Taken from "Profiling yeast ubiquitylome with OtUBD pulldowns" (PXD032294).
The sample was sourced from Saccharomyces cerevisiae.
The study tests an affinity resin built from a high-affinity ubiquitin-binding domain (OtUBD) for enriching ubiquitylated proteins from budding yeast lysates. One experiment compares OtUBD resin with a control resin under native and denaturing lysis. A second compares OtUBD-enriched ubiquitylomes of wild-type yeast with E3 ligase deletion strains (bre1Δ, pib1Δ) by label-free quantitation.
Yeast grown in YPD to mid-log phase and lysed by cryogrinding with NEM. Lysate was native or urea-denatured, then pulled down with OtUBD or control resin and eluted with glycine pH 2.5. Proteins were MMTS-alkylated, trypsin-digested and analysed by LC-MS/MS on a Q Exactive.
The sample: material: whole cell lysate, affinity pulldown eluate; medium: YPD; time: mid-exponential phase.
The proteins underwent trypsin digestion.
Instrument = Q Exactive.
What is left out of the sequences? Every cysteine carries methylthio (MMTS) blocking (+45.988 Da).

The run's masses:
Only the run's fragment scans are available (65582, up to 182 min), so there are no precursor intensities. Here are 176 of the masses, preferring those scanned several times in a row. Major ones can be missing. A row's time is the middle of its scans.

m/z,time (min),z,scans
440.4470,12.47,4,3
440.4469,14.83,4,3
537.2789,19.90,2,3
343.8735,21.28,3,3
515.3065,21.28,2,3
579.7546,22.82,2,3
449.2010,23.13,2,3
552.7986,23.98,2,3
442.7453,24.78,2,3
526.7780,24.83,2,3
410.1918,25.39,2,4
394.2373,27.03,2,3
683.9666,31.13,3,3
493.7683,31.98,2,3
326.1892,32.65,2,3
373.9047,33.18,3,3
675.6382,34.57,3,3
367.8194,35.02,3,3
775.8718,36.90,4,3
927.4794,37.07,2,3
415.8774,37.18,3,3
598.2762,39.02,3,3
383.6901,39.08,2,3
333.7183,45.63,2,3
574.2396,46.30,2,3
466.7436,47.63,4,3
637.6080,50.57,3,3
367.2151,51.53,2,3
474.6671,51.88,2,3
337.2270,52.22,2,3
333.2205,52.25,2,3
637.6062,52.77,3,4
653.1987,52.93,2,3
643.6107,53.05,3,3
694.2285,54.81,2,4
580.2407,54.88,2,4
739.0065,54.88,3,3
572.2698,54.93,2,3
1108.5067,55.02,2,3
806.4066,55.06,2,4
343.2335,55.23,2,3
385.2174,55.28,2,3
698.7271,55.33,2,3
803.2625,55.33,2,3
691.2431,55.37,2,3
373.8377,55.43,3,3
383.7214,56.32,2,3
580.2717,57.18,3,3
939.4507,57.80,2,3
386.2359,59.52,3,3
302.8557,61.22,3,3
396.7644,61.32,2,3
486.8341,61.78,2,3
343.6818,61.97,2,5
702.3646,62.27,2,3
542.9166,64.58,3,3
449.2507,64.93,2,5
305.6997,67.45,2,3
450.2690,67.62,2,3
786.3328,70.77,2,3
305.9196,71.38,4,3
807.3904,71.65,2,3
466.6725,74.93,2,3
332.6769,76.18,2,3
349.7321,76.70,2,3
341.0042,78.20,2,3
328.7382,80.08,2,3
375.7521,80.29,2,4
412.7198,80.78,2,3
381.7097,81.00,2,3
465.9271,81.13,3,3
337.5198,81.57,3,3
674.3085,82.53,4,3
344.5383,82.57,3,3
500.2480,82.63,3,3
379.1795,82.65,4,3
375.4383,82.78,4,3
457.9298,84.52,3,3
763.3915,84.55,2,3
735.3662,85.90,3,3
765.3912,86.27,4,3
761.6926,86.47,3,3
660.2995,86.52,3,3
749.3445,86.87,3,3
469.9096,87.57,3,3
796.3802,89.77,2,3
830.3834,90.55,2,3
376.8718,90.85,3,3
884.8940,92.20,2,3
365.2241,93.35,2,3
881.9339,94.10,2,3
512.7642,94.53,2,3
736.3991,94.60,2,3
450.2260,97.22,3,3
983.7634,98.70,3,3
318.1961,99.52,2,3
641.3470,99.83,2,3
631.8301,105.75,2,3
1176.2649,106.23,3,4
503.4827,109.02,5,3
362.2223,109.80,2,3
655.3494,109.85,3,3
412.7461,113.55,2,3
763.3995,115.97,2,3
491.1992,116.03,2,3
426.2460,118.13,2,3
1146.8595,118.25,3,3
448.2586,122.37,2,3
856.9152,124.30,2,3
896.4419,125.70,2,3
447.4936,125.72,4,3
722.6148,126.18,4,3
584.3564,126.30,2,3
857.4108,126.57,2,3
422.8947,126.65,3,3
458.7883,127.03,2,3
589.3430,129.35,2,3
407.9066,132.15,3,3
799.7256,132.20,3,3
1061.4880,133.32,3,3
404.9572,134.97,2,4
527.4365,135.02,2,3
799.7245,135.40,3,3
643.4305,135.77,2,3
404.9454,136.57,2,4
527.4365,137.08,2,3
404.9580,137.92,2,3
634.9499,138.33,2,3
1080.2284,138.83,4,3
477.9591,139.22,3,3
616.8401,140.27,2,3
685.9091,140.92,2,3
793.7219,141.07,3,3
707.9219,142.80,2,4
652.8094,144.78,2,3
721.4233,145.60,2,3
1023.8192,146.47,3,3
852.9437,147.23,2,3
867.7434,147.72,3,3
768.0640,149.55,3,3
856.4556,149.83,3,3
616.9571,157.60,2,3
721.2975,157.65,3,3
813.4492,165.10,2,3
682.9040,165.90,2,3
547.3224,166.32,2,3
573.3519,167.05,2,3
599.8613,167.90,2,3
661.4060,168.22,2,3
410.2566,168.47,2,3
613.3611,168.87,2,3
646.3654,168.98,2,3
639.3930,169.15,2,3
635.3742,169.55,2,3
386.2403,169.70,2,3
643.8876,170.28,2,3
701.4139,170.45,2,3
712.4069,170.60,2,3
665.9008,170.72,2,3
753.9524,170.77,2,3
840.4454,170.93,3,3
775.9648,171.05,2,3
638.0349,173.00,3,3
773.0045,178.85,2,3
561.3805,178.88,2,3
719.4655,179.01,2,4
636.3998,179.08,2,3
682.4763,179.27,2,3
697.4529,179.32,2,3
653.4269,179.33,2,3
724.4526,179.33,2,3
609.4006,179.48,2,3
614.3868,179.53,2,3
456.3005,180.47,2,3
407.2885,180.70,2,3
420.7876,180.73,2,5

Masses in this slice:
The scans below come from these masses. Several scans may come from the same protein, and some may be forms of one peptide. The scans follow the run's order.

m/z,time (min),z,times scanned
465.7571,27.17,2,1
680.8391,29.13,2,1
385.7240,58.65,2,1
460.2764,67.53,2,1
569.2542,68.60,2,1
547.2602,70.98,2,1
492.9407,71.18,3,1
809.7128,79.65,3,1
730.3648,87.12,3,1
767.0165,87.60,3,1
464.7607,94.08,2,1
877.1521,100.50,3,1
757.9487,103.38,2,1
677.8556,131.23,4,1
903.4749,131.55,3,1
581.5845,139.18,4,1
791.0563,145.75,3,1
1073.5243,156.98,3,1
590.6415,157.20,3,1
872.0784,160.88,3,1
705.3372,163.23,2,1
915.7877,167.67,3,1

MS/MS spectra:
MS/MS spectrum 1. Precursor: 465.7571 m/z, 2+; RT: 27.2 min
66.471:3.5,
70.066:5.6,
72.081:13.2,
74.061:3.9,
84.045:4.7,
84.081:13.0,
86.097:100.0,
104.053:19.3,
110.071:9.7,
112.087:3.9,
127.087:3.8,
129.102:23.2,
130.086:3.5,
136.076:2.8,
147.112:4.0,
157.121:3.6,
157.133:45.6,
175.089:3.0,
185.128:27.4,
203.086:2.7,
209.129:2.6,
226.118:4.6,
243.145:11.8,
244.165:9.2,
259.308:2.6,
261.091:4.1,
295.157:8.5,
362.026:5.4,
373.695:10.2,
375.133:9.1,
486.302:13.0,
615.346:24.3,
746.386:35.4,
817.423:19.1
Peak identities: immonium P at 70.066, immonium E-18 at 84.045, immonium K-17 at 84.081, immonium L/I at 86.097, immonium M at 104.053, y1-18 at 129.102, y1-17 at 130.086, y1 at 147.112, a2 at 157.133, internal-AM-28 at 175.089, b2 at 185.128, internal-AM at 203.086, internal-NK at 243.145, y2 at 244.165, internal-ME at 261.091, y6^2 at 373.695, internal-MEN at 375.133, y4 at 486.302, y5 at 615.346, y6 at 746.386, y7 at 817.423
Call: LAMENKPK (confidence 99%)
From: Translation initiation factor eIF2B subunit delta (GCD2, P12754)

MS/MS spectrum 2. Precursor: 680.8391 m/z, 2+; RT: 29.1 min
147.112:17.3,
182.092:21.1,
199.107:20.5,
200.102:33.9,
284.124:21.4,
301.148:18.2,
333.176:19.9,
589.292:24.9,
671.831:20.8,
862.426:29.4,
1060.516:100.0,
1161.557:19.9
Peak identities: y1 at 147.112, b2-18 at 182.092, internal-TP at 199.107, b2 at 200.102, b3-17 at 284.124, b3 at 301.148, y3 at 333.176, y6 at 589.292, p-18^2 at 671.831, y9 at 862.426, y11 at 1060.516, y12 at 1161.557
Call: QATPTTTAAANGEK (confidence 90%)
From: Translation initiation factor eIF2B subunit delta (GCD2, P12754)

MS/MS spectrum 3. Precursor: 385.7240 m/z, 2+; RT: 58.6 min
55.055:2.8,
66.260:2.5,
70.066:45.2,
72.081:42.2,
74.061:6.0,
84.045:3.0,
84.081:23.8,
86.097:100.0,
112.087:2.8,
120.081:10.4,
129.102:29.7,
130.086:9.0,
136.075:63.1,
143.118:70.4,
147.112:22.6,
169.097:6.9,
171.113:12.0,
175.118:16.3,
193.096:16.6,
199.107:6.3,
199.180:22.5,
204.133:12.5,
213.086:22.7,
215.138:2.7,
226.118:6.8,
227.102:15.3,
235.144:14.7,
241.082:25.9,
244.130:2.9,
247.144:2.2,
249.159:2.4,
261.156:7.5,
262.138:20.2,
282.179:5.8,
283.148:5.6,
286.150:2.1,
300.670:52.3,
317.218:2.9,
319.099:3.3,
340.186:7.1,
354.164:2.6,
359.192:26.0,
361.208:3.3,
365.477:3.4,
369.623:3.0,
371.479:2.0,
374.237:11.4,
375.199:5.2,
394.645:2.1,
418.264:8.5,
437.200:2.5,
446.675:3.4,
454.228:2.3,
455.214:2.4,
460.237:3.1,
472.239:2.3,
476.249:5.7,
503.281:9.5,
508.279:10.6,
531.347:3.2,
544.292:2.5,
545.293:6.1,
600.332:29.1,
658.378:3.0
Peak identities: immonium P at 70.066, immonium E-18 at 84.045, immonium K-17 at 84.081, immonium L/I at 86.097, y1-18 at 129.102, y1-17 at 130.086, a2 at 143.118, y1 at 147.112, b2 at 171.113, internal-PE-28 at 199.107, internal-PE at 227.102, y2-17 at 244.130, y2 at 261.156, y5^2 at 300.670, internal-LPE at 340.186, y3 at 374.237, internal-PELN at 454.228, y4 at 503.281, y5 at 600.332
Call: GLPELNK (confidence 75%); alternatively anything else (confidence 25%)
From: L-2-aminoadipate reductase (LYS2, P07702), if the peptide is right

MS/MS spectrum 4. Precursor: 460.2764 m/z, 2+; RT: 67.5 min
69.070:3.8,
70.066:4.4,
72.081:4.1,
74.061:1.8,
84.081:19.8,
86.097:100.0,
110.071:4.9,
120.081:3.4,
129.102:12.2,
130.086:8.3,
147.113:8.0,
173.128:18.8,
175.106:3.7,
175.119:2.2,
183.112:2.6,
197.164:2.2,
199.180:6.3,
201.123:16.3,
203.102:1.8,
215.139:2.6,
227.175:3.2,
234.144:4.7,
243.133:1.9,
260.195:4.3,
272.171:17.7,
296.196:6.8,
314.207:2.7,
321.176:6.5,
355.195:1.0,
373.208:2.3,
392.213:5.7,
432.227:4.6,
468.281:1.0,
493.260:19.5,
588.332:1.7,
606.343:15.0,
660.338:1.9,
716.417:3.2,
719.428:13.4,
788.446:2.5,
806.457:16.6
Peak identities: immonium T at 74.061, immonium K-17 at 84.081, immonium L/I at 86.097, y1-18 at 129.102, y1-17 at 130.086, y1 at 147.113, a2 at 173.128, b2-18 at 183.112, internal-LI-28 at 199.180, b2 at 201.123, internal-IT at 215.139, internal-LI at 227.175, y2 at 234.144, b3-18 at 296.196, b3 at 314.207, y3 at 321.176, internal-ITAS at 373.208, y4 at 392.213, y5 at 493.260, y6-18 at 588.332, y6 at 606.343, y7 at 719.428, y8-18 at 788.446, y8 at 806.457
Call: ISLITASSK (confidence 99%)
From: L-2-aminoadipate reductase (LYS2, P07702)

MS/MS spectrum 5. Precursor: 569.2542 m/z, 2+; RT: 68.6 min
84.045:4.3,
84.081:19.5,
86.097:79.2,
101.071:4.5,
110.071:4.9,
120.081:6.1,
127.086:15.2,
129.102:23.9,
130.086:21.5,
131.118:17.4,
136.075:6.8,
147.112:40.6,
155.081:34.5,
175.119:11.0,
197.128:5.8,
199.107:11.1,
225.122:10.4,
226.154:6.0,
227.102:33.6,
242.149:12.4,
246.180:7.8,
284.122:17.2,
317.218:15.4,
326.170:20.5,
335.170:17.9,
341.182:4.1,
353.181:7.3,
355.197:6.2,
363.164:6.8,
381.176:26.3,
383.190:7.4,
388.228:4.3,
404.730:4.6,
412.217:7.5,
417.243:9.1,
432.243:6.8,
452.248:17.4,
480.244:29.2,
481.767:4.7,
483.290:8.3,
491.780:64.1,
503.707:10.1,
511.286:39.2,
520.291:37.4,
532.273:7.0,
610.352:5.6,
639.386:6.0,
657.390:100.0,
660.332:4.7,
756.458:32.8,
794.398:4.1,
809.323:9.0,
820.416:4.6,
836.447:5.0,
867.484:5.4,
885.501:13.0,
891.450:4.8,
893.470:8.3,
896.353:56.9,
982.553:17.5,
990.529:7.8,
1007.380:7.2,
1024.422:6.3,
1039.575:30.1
Peak identities: immonium E-18 at 84.045, immonium L/I at 86.097, immonium Q at 101.071, y1 at 175.119, b2-17 at 225.122, b2 at 242.149, y3 at 417.243, y8-18^2 at 503.707, y4 at 532.273, y5 at 660.332, y6 at 809.323, y7 at 896.353, y8-17 at 1007.380, y8 at 1024.422
Call: IQSCQDLER (confidence 99%)
From: L-2-aminoadipate reductase (LYS2, P07702)

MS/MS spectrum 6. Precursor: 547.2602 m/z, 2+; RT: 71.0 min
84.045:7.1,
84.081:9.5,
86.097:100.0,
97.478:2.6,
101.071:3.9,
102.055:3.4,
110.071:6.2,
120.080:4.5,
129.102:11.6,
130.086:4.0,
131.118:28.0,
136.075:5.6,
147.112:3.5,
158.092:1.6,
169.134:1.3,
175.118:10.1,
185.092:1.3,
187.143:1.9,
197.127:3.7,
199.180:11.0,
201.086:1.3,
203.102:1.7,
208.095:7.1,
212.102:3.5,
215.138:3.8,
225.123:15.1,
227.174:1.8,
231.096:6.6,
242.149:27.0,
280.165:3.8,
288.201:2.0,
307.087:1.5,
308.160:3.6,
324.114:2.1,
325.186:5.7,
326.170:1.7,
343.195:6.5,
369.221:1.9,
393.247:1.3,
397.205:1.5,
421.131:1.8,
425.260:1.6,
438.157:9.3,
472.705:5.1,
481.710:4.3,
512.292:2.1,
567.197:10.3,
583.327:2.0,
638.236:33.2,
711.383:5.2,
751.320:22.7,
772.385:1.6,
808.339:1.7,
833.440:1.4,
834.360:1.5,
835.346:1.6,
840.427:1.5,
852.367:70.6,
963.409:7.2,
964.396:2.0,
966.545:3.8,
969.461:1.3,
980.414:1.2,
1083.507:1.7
Peak identities: immonium E-18 at 84.045, immonium L/I at 86.097, immonium Q at 101.071, immonium E at 102.055, y1-17 at 158.092, y1 at 175.118, internal-TL-28 at 187.143, internal-TL-18 at 197.127, internal-AE at 201.086, internal-TL at 215.138, b2-17 at 225.123, b2 at 242.149, y2-17 at 307.087, y2 at 324.114, b3-18 at 325.186, b3-17 at 326.170, b3 at 343.195, y3-17 at 421.131, y3 at 438.157, y8-18^2 at 481.710, y4 at 567.197, y5 at 638.236, y6 at 751.320, y7-18 at 834.360, y7-17 at 835.346, y7 at 852.367
Call: LQTLAENCR (confidence 99%)
From: L-2-aminoadipate reductase (LYS2, P07702)

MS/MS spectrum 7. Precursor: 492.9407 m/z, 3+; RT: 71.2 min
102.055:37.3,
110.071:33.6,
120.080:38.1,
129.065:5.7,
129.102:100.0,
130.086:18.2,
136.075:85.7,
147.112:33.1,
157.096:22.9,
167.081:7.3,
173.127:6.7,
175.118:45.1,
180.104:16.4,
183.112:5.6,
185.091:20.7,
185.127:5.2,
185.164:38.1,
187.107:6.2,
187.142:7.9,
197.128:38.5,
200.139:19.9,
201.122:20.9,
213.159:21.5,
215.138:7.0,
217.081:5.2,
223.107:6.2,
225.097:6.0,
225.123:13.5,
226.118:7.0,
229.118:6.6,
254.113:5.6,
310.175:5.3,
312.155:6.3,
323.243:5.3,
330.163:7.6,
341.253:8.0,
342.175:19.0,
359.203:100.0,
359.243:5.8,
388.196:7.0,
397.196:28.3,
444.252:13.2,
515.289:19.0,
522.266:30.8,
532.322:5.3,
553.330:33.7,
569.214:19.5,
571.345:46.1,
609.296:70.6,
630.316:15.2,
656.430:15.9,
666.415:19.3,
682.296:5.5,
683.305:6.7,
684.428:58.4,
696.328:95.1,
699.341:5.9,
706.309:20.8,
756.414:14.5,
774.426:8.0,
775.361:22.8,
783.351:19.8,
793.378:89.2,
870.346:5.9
Peak identities: immonium E at 102.055, immonium Y at 136.075, internal-PS-28 at 157.096, internal-PS-18 at 167.081, y1 at 175.118, y3^2 at 180.104, internal-PS at 185.091, internal-LV-28 at 185.164, internal-TL-28 at 187.142, internal-TL-18 at 197.128, internal-VE-28 at 201.122, internal-LV at 213.159, internal-TL at 215.138, internal-VE at 229.118, internal-VET-18 at 312.155, b3-18 at 323.243, internal-VET at 330.163, b3 at 341.253, y3-17 at 342.175, y3 at 359.203, y7^2 at 397.196, y4 at 522.266, b5-18 at 553.330, b5 at 571.345, y5 at 609.296, a6 at 656.430, b6-18 at 666.415, b6 at 684.428, y6 at 696.328, y7-18 at 775.361, y7 at 793.378
Call: KLVETLPSSYPSR (confidence 99%)
From: L-2-aminoadipate reductase (LYS2, P07702)

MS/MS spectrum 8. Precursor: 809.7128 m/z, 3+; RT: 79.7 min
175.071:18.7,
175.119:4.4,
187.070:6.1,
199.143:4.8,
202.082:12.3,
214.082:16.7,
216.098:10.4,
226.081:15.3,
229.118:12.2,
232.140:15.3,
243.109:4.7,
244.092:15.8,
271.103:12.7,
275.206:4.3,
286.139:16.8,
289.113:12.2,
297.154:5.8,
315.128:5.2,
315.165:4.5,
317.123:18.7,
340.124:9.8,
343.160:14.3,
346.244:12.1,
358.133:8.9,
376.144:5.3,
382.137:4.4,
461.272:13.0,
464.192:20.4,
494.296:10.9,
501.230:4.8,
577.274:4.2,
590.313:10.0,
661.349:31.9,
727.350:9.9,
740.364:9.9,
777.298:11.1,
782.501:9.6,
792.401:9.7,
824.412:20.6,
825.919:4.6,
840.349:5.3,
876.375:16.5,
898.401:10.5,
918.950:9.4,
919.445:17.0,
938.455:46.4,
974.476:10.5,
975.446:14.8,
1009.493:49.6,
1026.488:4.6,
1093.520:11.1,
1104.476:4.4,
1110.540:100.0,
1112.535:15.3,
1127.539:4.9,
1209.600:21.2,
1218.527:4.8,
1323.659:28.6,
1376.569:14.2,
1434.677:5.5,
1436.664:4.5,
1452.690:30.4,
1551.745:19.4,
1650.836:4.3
Peak identities: b2 at 175.071, internal-GE at 187.070, internal-VV at 199.143, internal-SGG at 202.082, b3-18 at 214.082, internal-SQ at 216.098, internal-EN-18 at 226.081, internal-EV at 229.118, internal-EN at 244.092, b4-18 at 271.103, y2 at 275.206, internal-GEV at 286.139, b4 at 289.113, internal-NVT-18 at 297.154, internal-QGE at 315.128, internal-NVT at 315.165, internal-VEN at 343.160, y3 at 346.244, b5-18 at 358.133, b5 at 376.144, y4 at 461.272, y5 at 590.313, y6 at 661.349, b9 at 777.298, y7 at 824.412, y15^2 at 825.919, b10 at 876.375, y17^2 at 918.950, y17^2+i at 919.445, y8 at 938.455, y18-17^2 at 974.476, b11 at 975.446, y9 at 1009.493, y19^2 at 1026.488, y10-17 at 1093.520, b12 at 1104.476, y10 at 1110.540, y11 at 1209.600, b13 at 1218.527, y12 at 1323.659, y13-18 at 1434.677, y13 at 1452.690, y14 at 1551.745, y15 at 1650.836
Call: SSGGSSQGEVVENVTANYAEDAKK (confidence 99%)
From: L-2-aminoadipate reductase (LYS2, P07702)

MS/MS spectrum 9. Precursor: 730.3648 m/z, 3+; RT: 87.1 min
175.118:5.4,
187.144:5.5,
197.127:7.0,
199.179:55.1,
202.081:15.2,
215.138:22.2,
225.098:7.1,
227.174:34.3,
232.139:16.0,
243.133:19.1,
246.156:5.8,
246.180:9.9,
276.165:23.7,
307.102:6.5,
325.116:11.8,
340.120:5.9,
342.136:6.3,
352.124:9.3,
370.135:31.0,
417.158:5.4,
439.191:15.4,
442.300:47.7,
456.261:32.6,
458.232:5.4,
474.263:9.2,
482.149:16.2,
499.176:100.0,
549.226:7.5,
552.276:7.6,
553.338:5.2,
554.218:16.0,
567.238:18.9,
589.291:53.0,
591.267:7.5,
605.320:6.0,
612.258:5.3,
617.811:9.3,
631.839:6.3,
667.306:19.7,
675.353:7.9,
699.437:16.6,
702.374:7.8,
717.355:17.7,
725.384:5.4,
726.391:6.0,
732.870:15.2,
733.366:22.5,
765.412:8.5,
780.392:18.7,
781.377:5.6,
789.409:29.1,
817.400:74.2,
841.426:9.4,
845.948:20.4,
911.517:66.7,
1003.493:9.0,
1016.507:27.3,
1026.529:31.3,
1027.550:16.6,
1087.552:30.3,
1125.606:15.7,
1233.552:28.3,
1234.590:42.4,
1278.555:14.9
Peak identities: y2 at 246.180, b4-18 at 352.124, b4 at 370.135, internal-DSHV at 439.191, y4 at 442.300, y8^2 at 456.261, b5-17 at 482.149, b5 at 499.176, b6 at 612.258, y11^2 at 631.839, y12^2 at 675.353, y6 at 699.437, y13^2 at 732.870, y13^2+i at 733.366, y14^2 at 789.409, y15^2 at 845.948, y8 at 911.517, y9 at 1026.529, y10 at 1125.606, b12 at 1278.555
Call: [-17.0265]-QGSNELLDSHVDPDEKPVVK (confidence 99%)
From: Nonsense-mediated mRNA decay protein 5 (NMD5, P46970)

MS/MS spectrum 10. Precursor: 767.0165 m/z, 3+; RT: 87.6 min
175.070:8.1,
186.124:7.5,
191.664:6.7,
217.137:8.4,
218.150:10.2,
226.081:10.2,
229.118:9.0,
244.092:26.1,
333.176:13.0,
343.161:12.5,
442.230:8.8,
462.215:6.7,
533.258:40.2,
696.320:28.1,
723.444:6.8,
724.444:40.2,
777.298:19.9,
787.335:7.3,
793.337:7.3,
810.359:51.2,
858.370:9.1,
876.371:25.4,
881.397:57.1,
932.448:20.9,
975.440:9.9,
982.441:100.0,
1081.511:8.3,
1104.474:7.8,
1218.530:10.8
Against scan 8, the neutral mass is about 128.09 Da lighter. Shared peaks include scan 8's b2, b9, b10, b11, b12 and b13. Moved by the same mass: scan 8's y3 to 218.150 (y2 here), y4 to 333.176 (y3 here), y5 to 462.215 (y4 here), y6 to 533.258 (y5 here), y7 to 696.320 (y6 here).
Peak identities: b2 at 175.070, y2 at 218.150, internal-EN-18 at 226.081, internal-EV at 229.118, internal-EN at 244.092, y3 at 333.176, internal-VEN at 343.161, internal-VVEN at 442.230, y4 at 462.215, y5 at 533.258, y6 at 696.320, b9 at 777.298, y7-17 at 793.337, y7 at 810.359, b10 at 876.371, y8 at 881.397, b11 at 975.440, y9 at 982.441, y10 at 1081.511, b12 at 1104.474, b13 at 1218.530
Call: SSGGSSQGEVVENVTANYAEDAK (confidence 99%)
From: L-2-aminoadipate reductase (LYS2, P07702)

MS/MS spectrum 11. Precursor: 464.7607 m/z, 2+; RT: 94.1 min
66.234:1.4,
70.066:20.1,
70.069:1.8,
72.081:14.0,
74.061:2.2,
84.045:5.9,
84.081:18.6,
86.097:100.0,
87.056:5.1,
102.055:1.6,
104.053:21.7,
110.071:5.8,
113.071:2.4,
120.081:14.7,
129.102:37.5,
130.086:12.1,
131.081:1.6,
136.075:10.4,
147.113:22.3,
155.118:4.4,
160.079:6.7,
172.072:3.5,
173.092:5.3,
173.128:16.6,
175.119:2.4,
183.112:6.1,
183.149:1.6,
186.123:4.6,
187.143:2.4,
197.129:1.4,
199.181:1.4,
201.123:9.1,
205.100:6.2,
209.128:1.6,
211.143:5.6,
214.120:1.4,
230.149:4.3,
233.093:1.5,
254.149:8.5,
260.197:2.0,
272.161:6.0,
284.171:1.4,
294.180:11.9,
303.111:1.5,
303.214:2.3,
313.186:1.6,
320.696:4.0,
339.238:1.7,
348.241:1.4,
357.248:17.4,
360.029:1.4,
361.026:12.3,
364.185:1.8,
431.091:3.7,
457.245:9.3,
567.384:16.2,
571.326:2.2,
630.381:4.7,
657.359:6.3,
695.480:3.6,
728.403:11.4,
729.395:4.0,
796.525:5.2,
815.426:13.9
Peak identities: immonium K-17 at 84.081, immonium L/I at 86.097, immonium F at 120.081, y1-18 at 129.102, y1-17 at 130.086, immonium Y at 136.075, y1 at 147.113, a2 at 173.128, b2-18 at 183.112, b2 at 201.123, b3-18 at 254.149, b3 at 272.161, y2 at 294.180, internal-SLY at 364.185, y3 at 457.245, y5 at 657.359, y6 at 728.403, y7 at 815.426
Call: LSASLYFK (confidence 99%)
From: Nonsense-mediated mRNA decay protein 5 (NMD5, P46970)

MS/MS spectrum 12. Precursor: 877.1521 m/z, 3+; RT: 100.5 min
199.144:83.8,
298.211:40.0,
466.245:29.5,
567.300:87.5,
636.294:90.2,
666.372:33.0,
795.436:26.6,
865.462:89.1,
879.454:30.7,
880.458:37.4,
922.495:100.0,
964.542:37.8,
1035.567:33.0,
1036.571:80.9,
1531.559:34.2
Peak identities: b2 at 199.144, b3 at 298.211, y4 at 466.245, y5 at 567.300, y6 at 666.372, y8 at 865.462, y9 at 964.542, y10 at 1035.567, y10+i at 1036.571
Call: VVVATSLNPPKENELAVAQVTGHPR via the M+3 peak (confidence 75%); alternatively VVVATSLNPPKEN[+0.9840]ELAVAQVTGHPR via the M+2 peak (confidence 15%)
Either deamidation, or the instrument picked a heavier isotope.
From: L-2-aminoadipate reductase (LYS2, P07702)

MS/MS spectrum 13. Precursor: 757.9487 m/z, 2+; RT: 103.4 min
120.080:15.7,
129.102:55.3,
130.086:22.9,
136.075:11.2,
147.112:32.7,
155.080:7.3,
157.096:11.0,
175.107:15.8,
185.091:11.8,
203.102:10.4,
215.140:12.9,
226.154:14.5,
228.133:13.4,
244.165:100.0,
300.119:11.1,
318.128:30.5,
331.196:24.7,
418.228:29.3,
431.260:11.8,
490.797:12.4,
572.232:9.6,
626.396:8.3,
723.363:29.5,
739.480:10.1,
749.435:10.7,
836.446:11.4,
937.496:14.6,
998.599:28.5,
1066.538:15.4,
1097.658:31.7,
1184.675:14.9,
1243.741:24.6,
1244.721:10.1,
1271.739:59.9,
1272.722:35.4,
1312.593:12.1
Peak identities: y1-18 at 129.102, y1-17 at 130.086, y1 at 147.112, internal-SP-28 at 157.096, internal-SP at 185.091, internal-TI at 215.140, y2-18 at 226.154, y2 at 244.165, y3 at 331.196, y4 at 418.228, b10-18^2 at 490.797, b6 at 626.396, b7 at 739.480, p-17^2 at 749.435, b10 at 998.599, b11 at 1097.658, a13 at 1243.741, b13 at 1271.739
Call: RATILALTSAVSSPK (confidence 99%)
From: Translation initiation factor eIF2B subunit delta (GCD2, P12754)

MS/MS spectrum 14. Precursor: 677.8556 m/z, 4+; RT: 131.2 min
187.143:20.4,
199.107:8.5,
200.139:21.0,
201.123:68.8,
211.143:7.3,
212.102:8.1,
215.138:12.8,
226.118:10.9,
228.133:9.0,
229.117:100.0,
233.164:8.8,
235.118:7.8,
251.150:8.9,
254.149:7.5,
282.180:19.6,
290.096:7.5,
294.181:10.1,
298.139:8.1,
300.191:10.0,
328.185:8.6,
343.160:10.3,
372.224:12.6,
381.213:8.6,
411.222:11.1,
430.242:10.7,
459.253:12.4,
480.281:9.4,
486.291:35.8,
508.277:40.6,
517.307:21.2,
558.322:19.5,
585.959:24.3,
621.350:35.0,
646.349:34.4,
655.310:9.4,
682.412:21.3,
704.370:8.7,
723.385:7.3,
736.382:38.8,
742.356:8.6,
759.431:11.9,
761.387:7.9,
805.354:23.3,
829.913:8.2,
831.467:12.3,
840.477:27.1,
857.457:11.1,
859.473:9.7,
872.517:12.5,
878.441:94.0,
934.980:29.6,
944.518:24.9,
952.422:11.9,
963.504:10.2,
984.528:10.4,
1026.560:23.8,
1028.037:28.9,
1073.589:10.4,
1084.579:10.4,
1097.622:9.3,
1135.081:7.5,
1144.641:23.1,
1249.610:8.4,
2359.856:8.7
Peak identities: a2 at 201.123, b2 at 229.117, internal-LSV-18 at 282.180, internal-LSV at 300.191, b3 at 343.160, y3 at 411.222, y4 at 508.277, y14^3 at 585.959, y18^3 at 723.385, y12^2 at 761.387, y13^2 at 829.913, y14^2 at 878.441, y15^2 at 934.980, b17-18^2 at 963.504, y16^2 at 984.528, y17^2 at 1028.037, y18^2 at 1084.579, y19^2 at 1135.081
Call: LDNPTLSVLPHDFLRPQQEPYTK (confidence 99%)
From: L-2-aminoadipate reductase (LYS2, P07702)

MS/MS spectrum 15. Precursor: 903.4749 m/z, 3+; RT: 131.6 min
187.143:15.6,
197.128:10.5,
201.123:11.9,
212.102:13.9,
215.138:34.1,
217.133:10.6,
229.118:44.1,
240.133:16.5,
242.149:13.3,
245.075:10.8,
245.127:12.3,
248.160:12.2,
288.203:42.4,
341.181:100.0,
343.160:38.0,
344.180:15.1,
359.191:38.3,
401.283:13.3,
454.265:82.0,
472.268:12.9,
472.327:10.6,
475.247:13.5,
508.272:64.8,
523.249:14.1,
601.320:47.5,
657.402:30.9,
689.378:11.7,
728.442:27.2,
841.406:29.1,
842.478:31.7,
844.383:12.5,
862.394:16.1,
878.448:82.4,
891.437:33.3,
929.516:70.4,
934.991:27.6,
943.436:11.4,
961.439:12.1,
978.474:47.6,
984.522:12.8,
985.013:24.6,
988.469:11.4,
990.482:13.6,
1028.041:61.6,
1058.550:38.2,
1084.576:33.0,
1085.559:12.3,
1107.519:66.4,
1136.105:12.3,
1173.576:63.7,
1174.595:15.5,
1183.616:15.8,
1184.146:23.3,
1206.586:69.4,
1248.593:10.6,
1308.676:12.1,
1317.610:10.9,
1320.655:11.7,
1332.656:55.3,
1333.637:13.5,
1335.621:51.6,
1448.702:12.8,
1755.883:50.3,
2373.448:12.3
Same neutral mass as scan 14, at another charge and at about the same time. Shared peaks include that scan's b2, b3, y4, y14^2, y15^2, y16^2, y17^2 and y18^2.
Peak identities: a2 at 201.123, b2 at 229.118, y2 at 248.160, b3 at 343.160, y4 at 508.272, b5-18 at 523.249, y14^2 at 878.448, y15^2 at 934.991, y16^2 at 984.522, y8 at 990.482, y17^2 at 1028.041, y18^2 at 1084.576, y20^2 at 1183.616, y14 at 1755.883
Call: LDNPTLSVLPHDFLRPQQEPYTK (confidence 90%)
From: L-2-aminoadipate reductase (LYS2, P07702)

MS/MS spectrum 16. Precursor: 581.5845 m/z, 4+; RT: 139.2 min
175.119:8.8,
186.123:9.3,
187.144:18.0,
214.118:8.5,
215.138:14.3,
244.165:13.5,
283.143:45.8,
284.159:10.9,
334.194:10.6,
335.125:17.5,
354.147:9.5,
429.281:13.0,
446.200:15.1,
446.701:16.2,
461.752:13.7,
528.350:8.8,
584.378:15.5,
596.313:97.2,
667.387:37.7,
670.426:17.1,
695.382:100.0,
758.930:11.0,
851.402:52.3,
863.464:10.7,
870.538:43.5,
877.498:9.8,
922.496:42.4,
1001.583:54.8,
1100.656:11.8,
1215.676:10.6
Peak identities: internal-GK at 186.123, internal-TI-28 at 187.144, internal-NV at 214.118, internal-TI at 215.138, y2 at 244.165, y4 at 429.281, y5 at 528.350, b5 at 596.313, a6 at 667.387, y7 at 670.426, b6 at 695.382, y9 at 870.538, y10 at 1001.583, y11 at 1100.656
Call: LRDPNVISTINVMSLAAVGKPK (confidence 90%)
From: L-2-aminoadipate reductase (LYS2, P07702)

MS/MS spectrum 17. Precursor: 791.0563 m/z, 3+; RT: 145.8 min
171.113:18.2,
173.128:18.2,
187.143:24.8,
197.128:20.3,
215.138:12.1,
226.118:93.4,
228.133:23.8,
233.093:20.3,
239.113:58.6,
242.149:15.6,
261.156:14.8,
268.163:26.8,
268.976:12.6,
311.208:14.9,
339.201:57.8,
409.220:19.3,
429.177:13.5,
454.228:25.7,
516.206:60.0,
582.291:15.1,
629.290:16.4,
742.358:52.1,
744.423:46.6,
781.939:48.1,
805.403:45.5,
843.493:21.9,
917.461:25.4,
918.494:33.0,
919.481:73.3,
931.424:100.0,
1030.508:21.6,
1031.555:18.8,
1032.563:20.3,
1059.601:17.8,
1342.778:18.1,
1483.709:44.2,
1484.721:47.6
Peak identities: y2 at 261.156, internal-QLP at 339.201, b4-18 at 429.177, internal-PQLD at 454.228, b5-18 at 516.206, y5 at 582.291, b6-18 at 629.290, y13^2 at 742.358, y16^2 at 919.481, y8 at 931.424, y9 at 1030.508, y13 at 1483.709, y13+i at 1484.721
Call: [-17.0265]-QATYSLQLPQLDVPHDSFSNK (confidence 90%)
From: L-2-aminoadipate reductase (LYS2, P07702)

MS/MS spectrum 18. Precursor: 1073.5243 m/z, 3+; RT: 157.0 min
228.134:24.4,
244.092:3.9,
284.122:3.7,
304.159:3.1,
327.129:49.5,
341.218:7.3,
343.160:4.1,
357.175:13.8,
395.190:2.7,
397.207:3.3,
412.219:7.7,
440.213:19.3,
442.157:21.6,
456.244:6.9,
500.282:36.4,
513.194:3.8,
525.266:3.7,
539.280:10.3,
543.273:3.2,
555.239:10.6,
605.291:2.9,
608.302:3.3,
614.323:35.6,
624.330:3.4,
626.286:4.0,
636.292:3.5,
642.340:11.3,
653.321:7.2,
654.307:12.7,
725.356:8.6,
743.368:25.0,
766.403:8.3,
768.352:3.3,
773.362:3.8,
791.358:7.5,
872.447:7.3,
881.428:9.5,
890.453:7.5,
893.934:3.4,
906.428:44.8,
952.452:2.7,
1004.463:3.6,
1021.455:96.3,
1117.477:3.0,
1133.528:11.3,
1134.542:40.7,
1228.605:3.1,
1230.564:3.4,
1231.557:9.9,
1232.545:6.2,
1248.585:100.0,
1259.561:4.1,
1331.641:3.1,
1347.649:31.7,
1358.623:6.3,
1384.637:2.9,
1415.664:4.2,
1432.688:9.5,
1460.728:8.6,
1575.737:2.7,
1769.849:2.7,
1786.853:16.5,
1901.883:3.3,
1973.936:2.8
Peak identities: b2 at 228.134, internal-NE at 244.092, internal-ADP at 284.122, y2 at 304.159, internal-DPN at 327.129, b3 at 341.218, internal-NDL at 343.160, internal-QLD at 357.175, internal-LADP at 397.207, internal-PNDL at 440.213, internal-DPND at 442.157, b4 at 456.244, y4 at 500.282, b5-18 at 525.266, internal-PNDLV at 539.280, b5 at 543.273, y5 at 614.323, b6-18 at 624.330, b6 at 642.340, internal-PNDLVN at 653.321, y6-18 at 725.356, y6 at 743.368, b8-18 at 872.447, b8 at 890.453, y15^2 at 893.934, y7 at 906.428, y8 at 1021.455, b10 at 1133.528, y9 at 1134.542, b11-18 at 1228.605, y10-18 at 1230.564, y10-17 at 1231.557, y10 at 1248.585, y11 at 1347.649, b13-17 at 1415.664, b13 at 1432.688, y12 at 1460.728, y13 at 1575.737, y15-17 at 1769.849, y15 at 1786.853, y16 at 1901.883
Call: VQLDSVTFNELADPNDLVNIDYENPVER (confidence 99%)
From: Translation initiation factor eIF2B subunit delta (GCD2, P12754)

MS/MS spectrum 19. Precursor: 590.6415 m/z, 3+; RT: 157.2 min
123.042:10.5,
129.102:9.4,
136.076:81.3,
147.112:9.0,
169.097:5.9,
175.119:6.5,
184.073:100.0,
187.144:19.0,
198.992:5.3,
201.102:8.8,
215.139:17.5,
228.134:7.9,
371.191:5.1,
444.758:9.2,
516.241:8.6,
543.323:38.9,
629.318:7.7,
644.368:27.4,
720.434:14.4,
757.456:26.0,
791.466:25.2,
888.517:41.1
Peak identities: y1-18 at 129.102, immonium Y at 136.076, y1 at 147.112, internal-PA at 169.097, y3^2 at 187.144, b2 at 228.134, internal-LEQ at 371.191, y8^2 at 444.758, internal-PAAEF at 516.241, y6 at 720.434, y7 at 791.466, y8 at 888.517
Call: NLEQSFYPAAEFILK (confidence 90%)
From: Nonsense-mediated mRNA decay protein 5 (NMD5, P46970)

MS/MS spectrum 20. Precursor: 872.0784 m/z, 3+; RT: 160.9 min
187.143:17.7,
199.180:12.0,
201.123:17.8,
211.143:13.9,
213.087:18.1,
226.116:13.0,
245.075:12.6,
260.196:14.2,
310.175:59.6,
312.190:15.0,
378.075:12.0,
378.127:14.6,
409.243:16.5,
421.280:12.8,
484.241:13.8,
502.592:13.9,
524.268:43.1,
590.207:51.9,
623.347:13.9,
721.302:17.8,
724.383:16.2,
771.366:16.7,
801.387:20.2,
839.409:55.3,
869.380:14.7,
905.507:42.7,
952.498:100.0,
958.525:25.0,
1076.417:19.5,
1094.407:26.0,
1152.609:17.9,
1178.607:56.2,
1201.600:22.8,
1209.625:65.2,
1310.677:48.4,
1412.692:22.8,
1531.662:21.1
Peak identities: internal-SI at 201.123, internal-PL at 211.143, b2-18 at 213.087, internal-ED at 245.075, y2 at 310.175, internal-PLT at 312.190, internal-FDD at 378.127, y3 at 409.243, y4 at 524.268, b5-18 at 590.207, b6 at 721.302, y6 at 724.383, y7 at 839.409, y8 at 952.498, b9 at 1094.407, y10 at 1152.609, y11 at 1209.625, y12 at 1310.677
Call: ETFDDLEEDPLTGSILDTVDVYK (confidence 99%)
From: Nonsense-mediated mRNA decay protein 5 (NMD5, P46970)

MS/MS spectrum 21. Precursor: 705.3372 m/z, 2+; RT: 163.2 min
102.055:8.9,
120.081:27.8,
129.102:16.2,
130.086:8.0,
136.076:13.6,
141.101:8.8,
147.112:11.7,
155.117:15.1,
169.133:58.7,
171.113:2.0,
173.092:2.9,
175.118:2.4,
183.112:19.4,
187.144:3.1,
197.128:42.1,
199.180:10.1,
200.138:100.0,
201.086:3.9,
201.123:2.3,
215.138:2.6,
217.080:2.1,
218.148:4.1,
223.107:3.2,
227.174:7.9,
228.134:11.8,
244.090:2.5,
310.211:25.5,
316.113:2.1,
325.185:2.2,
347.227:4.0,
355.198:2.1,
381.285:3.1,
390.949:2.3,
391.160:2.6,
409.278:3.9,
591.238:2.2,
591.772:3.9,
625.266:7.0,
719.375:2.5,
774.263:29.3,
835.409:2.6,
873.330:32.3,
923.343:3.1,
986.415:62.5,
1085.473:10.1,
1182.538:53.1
Peak identities: immonium E at 102.055, y1-18 at 129.102, y1-17 at 130.086, y1 at 147.112, internal-PV-28 at 169.133, internal-SL-18 at 183.112, internal-PV at 197.128, a2 at 200.138, internal-SL at 201.123, internal-ES at 217.080, b2 at 228.134, internal-IPV at 310.211, b3 at 325.185, y3 at 347.227, internal-PVLV at 409.278, y10^2 at 591.772, y5 at 625.266, y6 at 774.263, y7 at 873.330, y8 at 986.415, y9 at 1085.473, y10 at 1182.538
Call: NIPVLVCCESLK (confidence 99%)
From: Translation initiation factor eIF2B subunit delta (GCD2, P12754)

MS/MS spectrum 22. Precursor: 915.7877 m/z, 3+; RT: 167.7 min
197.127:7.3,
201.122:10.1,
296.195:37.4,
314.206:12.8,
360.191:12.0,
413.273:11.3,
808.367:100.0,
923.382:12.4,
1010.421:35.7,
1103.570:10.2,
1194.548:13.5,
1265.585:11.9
Peak identities: b2 at 201.122, b3-18 at 296.195, b3 at 314.206, b4 at 413.273, y7 at 808.367, y8 at 923.382, y9 at 1010.421, b10 at 1103.570, y11 at 1194.548, y12 at 1265.585
Call: VTIVADQFTQYLTAALSDPSNCITK (confidence 90%)
From: L-2-aminoadipate reductase (LYS2, P07702)

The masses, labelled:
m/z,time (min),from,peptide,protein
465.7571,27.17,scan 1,LAMENKPK,GCD2
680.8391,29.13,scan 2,QATPTTTAAANGEK,GCD2
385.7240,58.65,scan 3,GLPELNK (uncertain),"LYS2, if the peptide is right"
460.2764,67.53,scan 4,ISLITASSK,LYS2
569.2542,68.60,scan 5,IQSCQDLER,LYS2
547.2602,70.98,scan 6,LQTLAENCR,LYS2
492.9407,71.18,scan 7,KLVETLPSSYPSR,LYS2
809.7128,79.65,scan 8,SSGGSSQGEVVENVTANYAEDAKK,LYS2
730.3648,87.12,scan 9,[-17.0265]-QGSNELLDSHVDPDEKPVVK,NMD5
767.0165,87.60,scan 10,SSGGSSQGEVVENVTANYAEDAK,LYS2
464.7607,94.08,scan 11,LSASLYFK,NMD5
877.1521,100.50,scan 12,VVVATSLNPPKENELAVAQVTGHPR via the M+3 peak (uncertain),LYS2
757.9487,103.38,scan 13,RATILALTSAVSSPK,GCD2
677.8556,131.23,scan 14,LDNPTLSVLPHDFLRPQQEPYTK,LYS2
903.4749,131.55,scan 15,LDNPTLSVLPHDFLRPQQEPYTK,LYS2
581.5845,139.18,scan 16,LRDPNVISTINVMSLAAVGKPK,LYS2
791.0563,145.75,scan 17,[-17.0265]-QATYSLQLPQLDVPHDSFSNK,LYS2
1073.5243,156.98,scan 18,VQLDSVTFNELADPNDLVNIDYENPVER,GCD2
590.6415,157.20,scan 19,NLEQSFYPAAEFILK,NMD5
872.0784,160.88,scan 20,ETFDDLEEDPLTGSILDTVDVYK,NMD5
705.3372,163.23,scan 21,NIPVLVCCESLK,GCD2
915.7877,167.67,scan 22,VTIVADQFTQYLTAALSDPSNCITK,LYS2

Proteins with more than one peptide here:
- Scans 1, 2, 13, 18 and 21: 5 peptides of Translation initiation factor eIF2B subunit delta (GCD2, P12754). These scans cover residues 19-32, 119-133, 500-511, 516-543 and 565-572 of its 651 residues.
- Scans 4, 5, 6, 7, 8, 10, 12, 14, 15, 16, 17 and 22: 11 peptides of L-2-aminoadipate reductase (LYS2, P07702). These scans cover residues 11-54, 125-133, 187-220, 547-555, 921-956, 1081-1102 and 1225-1249 of its 1392 residues. Scan 3 may belong here too.
- Scans 9, 11, 19 and 20: 4 peptides of Nonsense-mediated mRNA decay protein 5 (NMD5, P46970). These scans cover residues 56-63, 76-95, 670-684 and 988-1010 of its 1048 residues.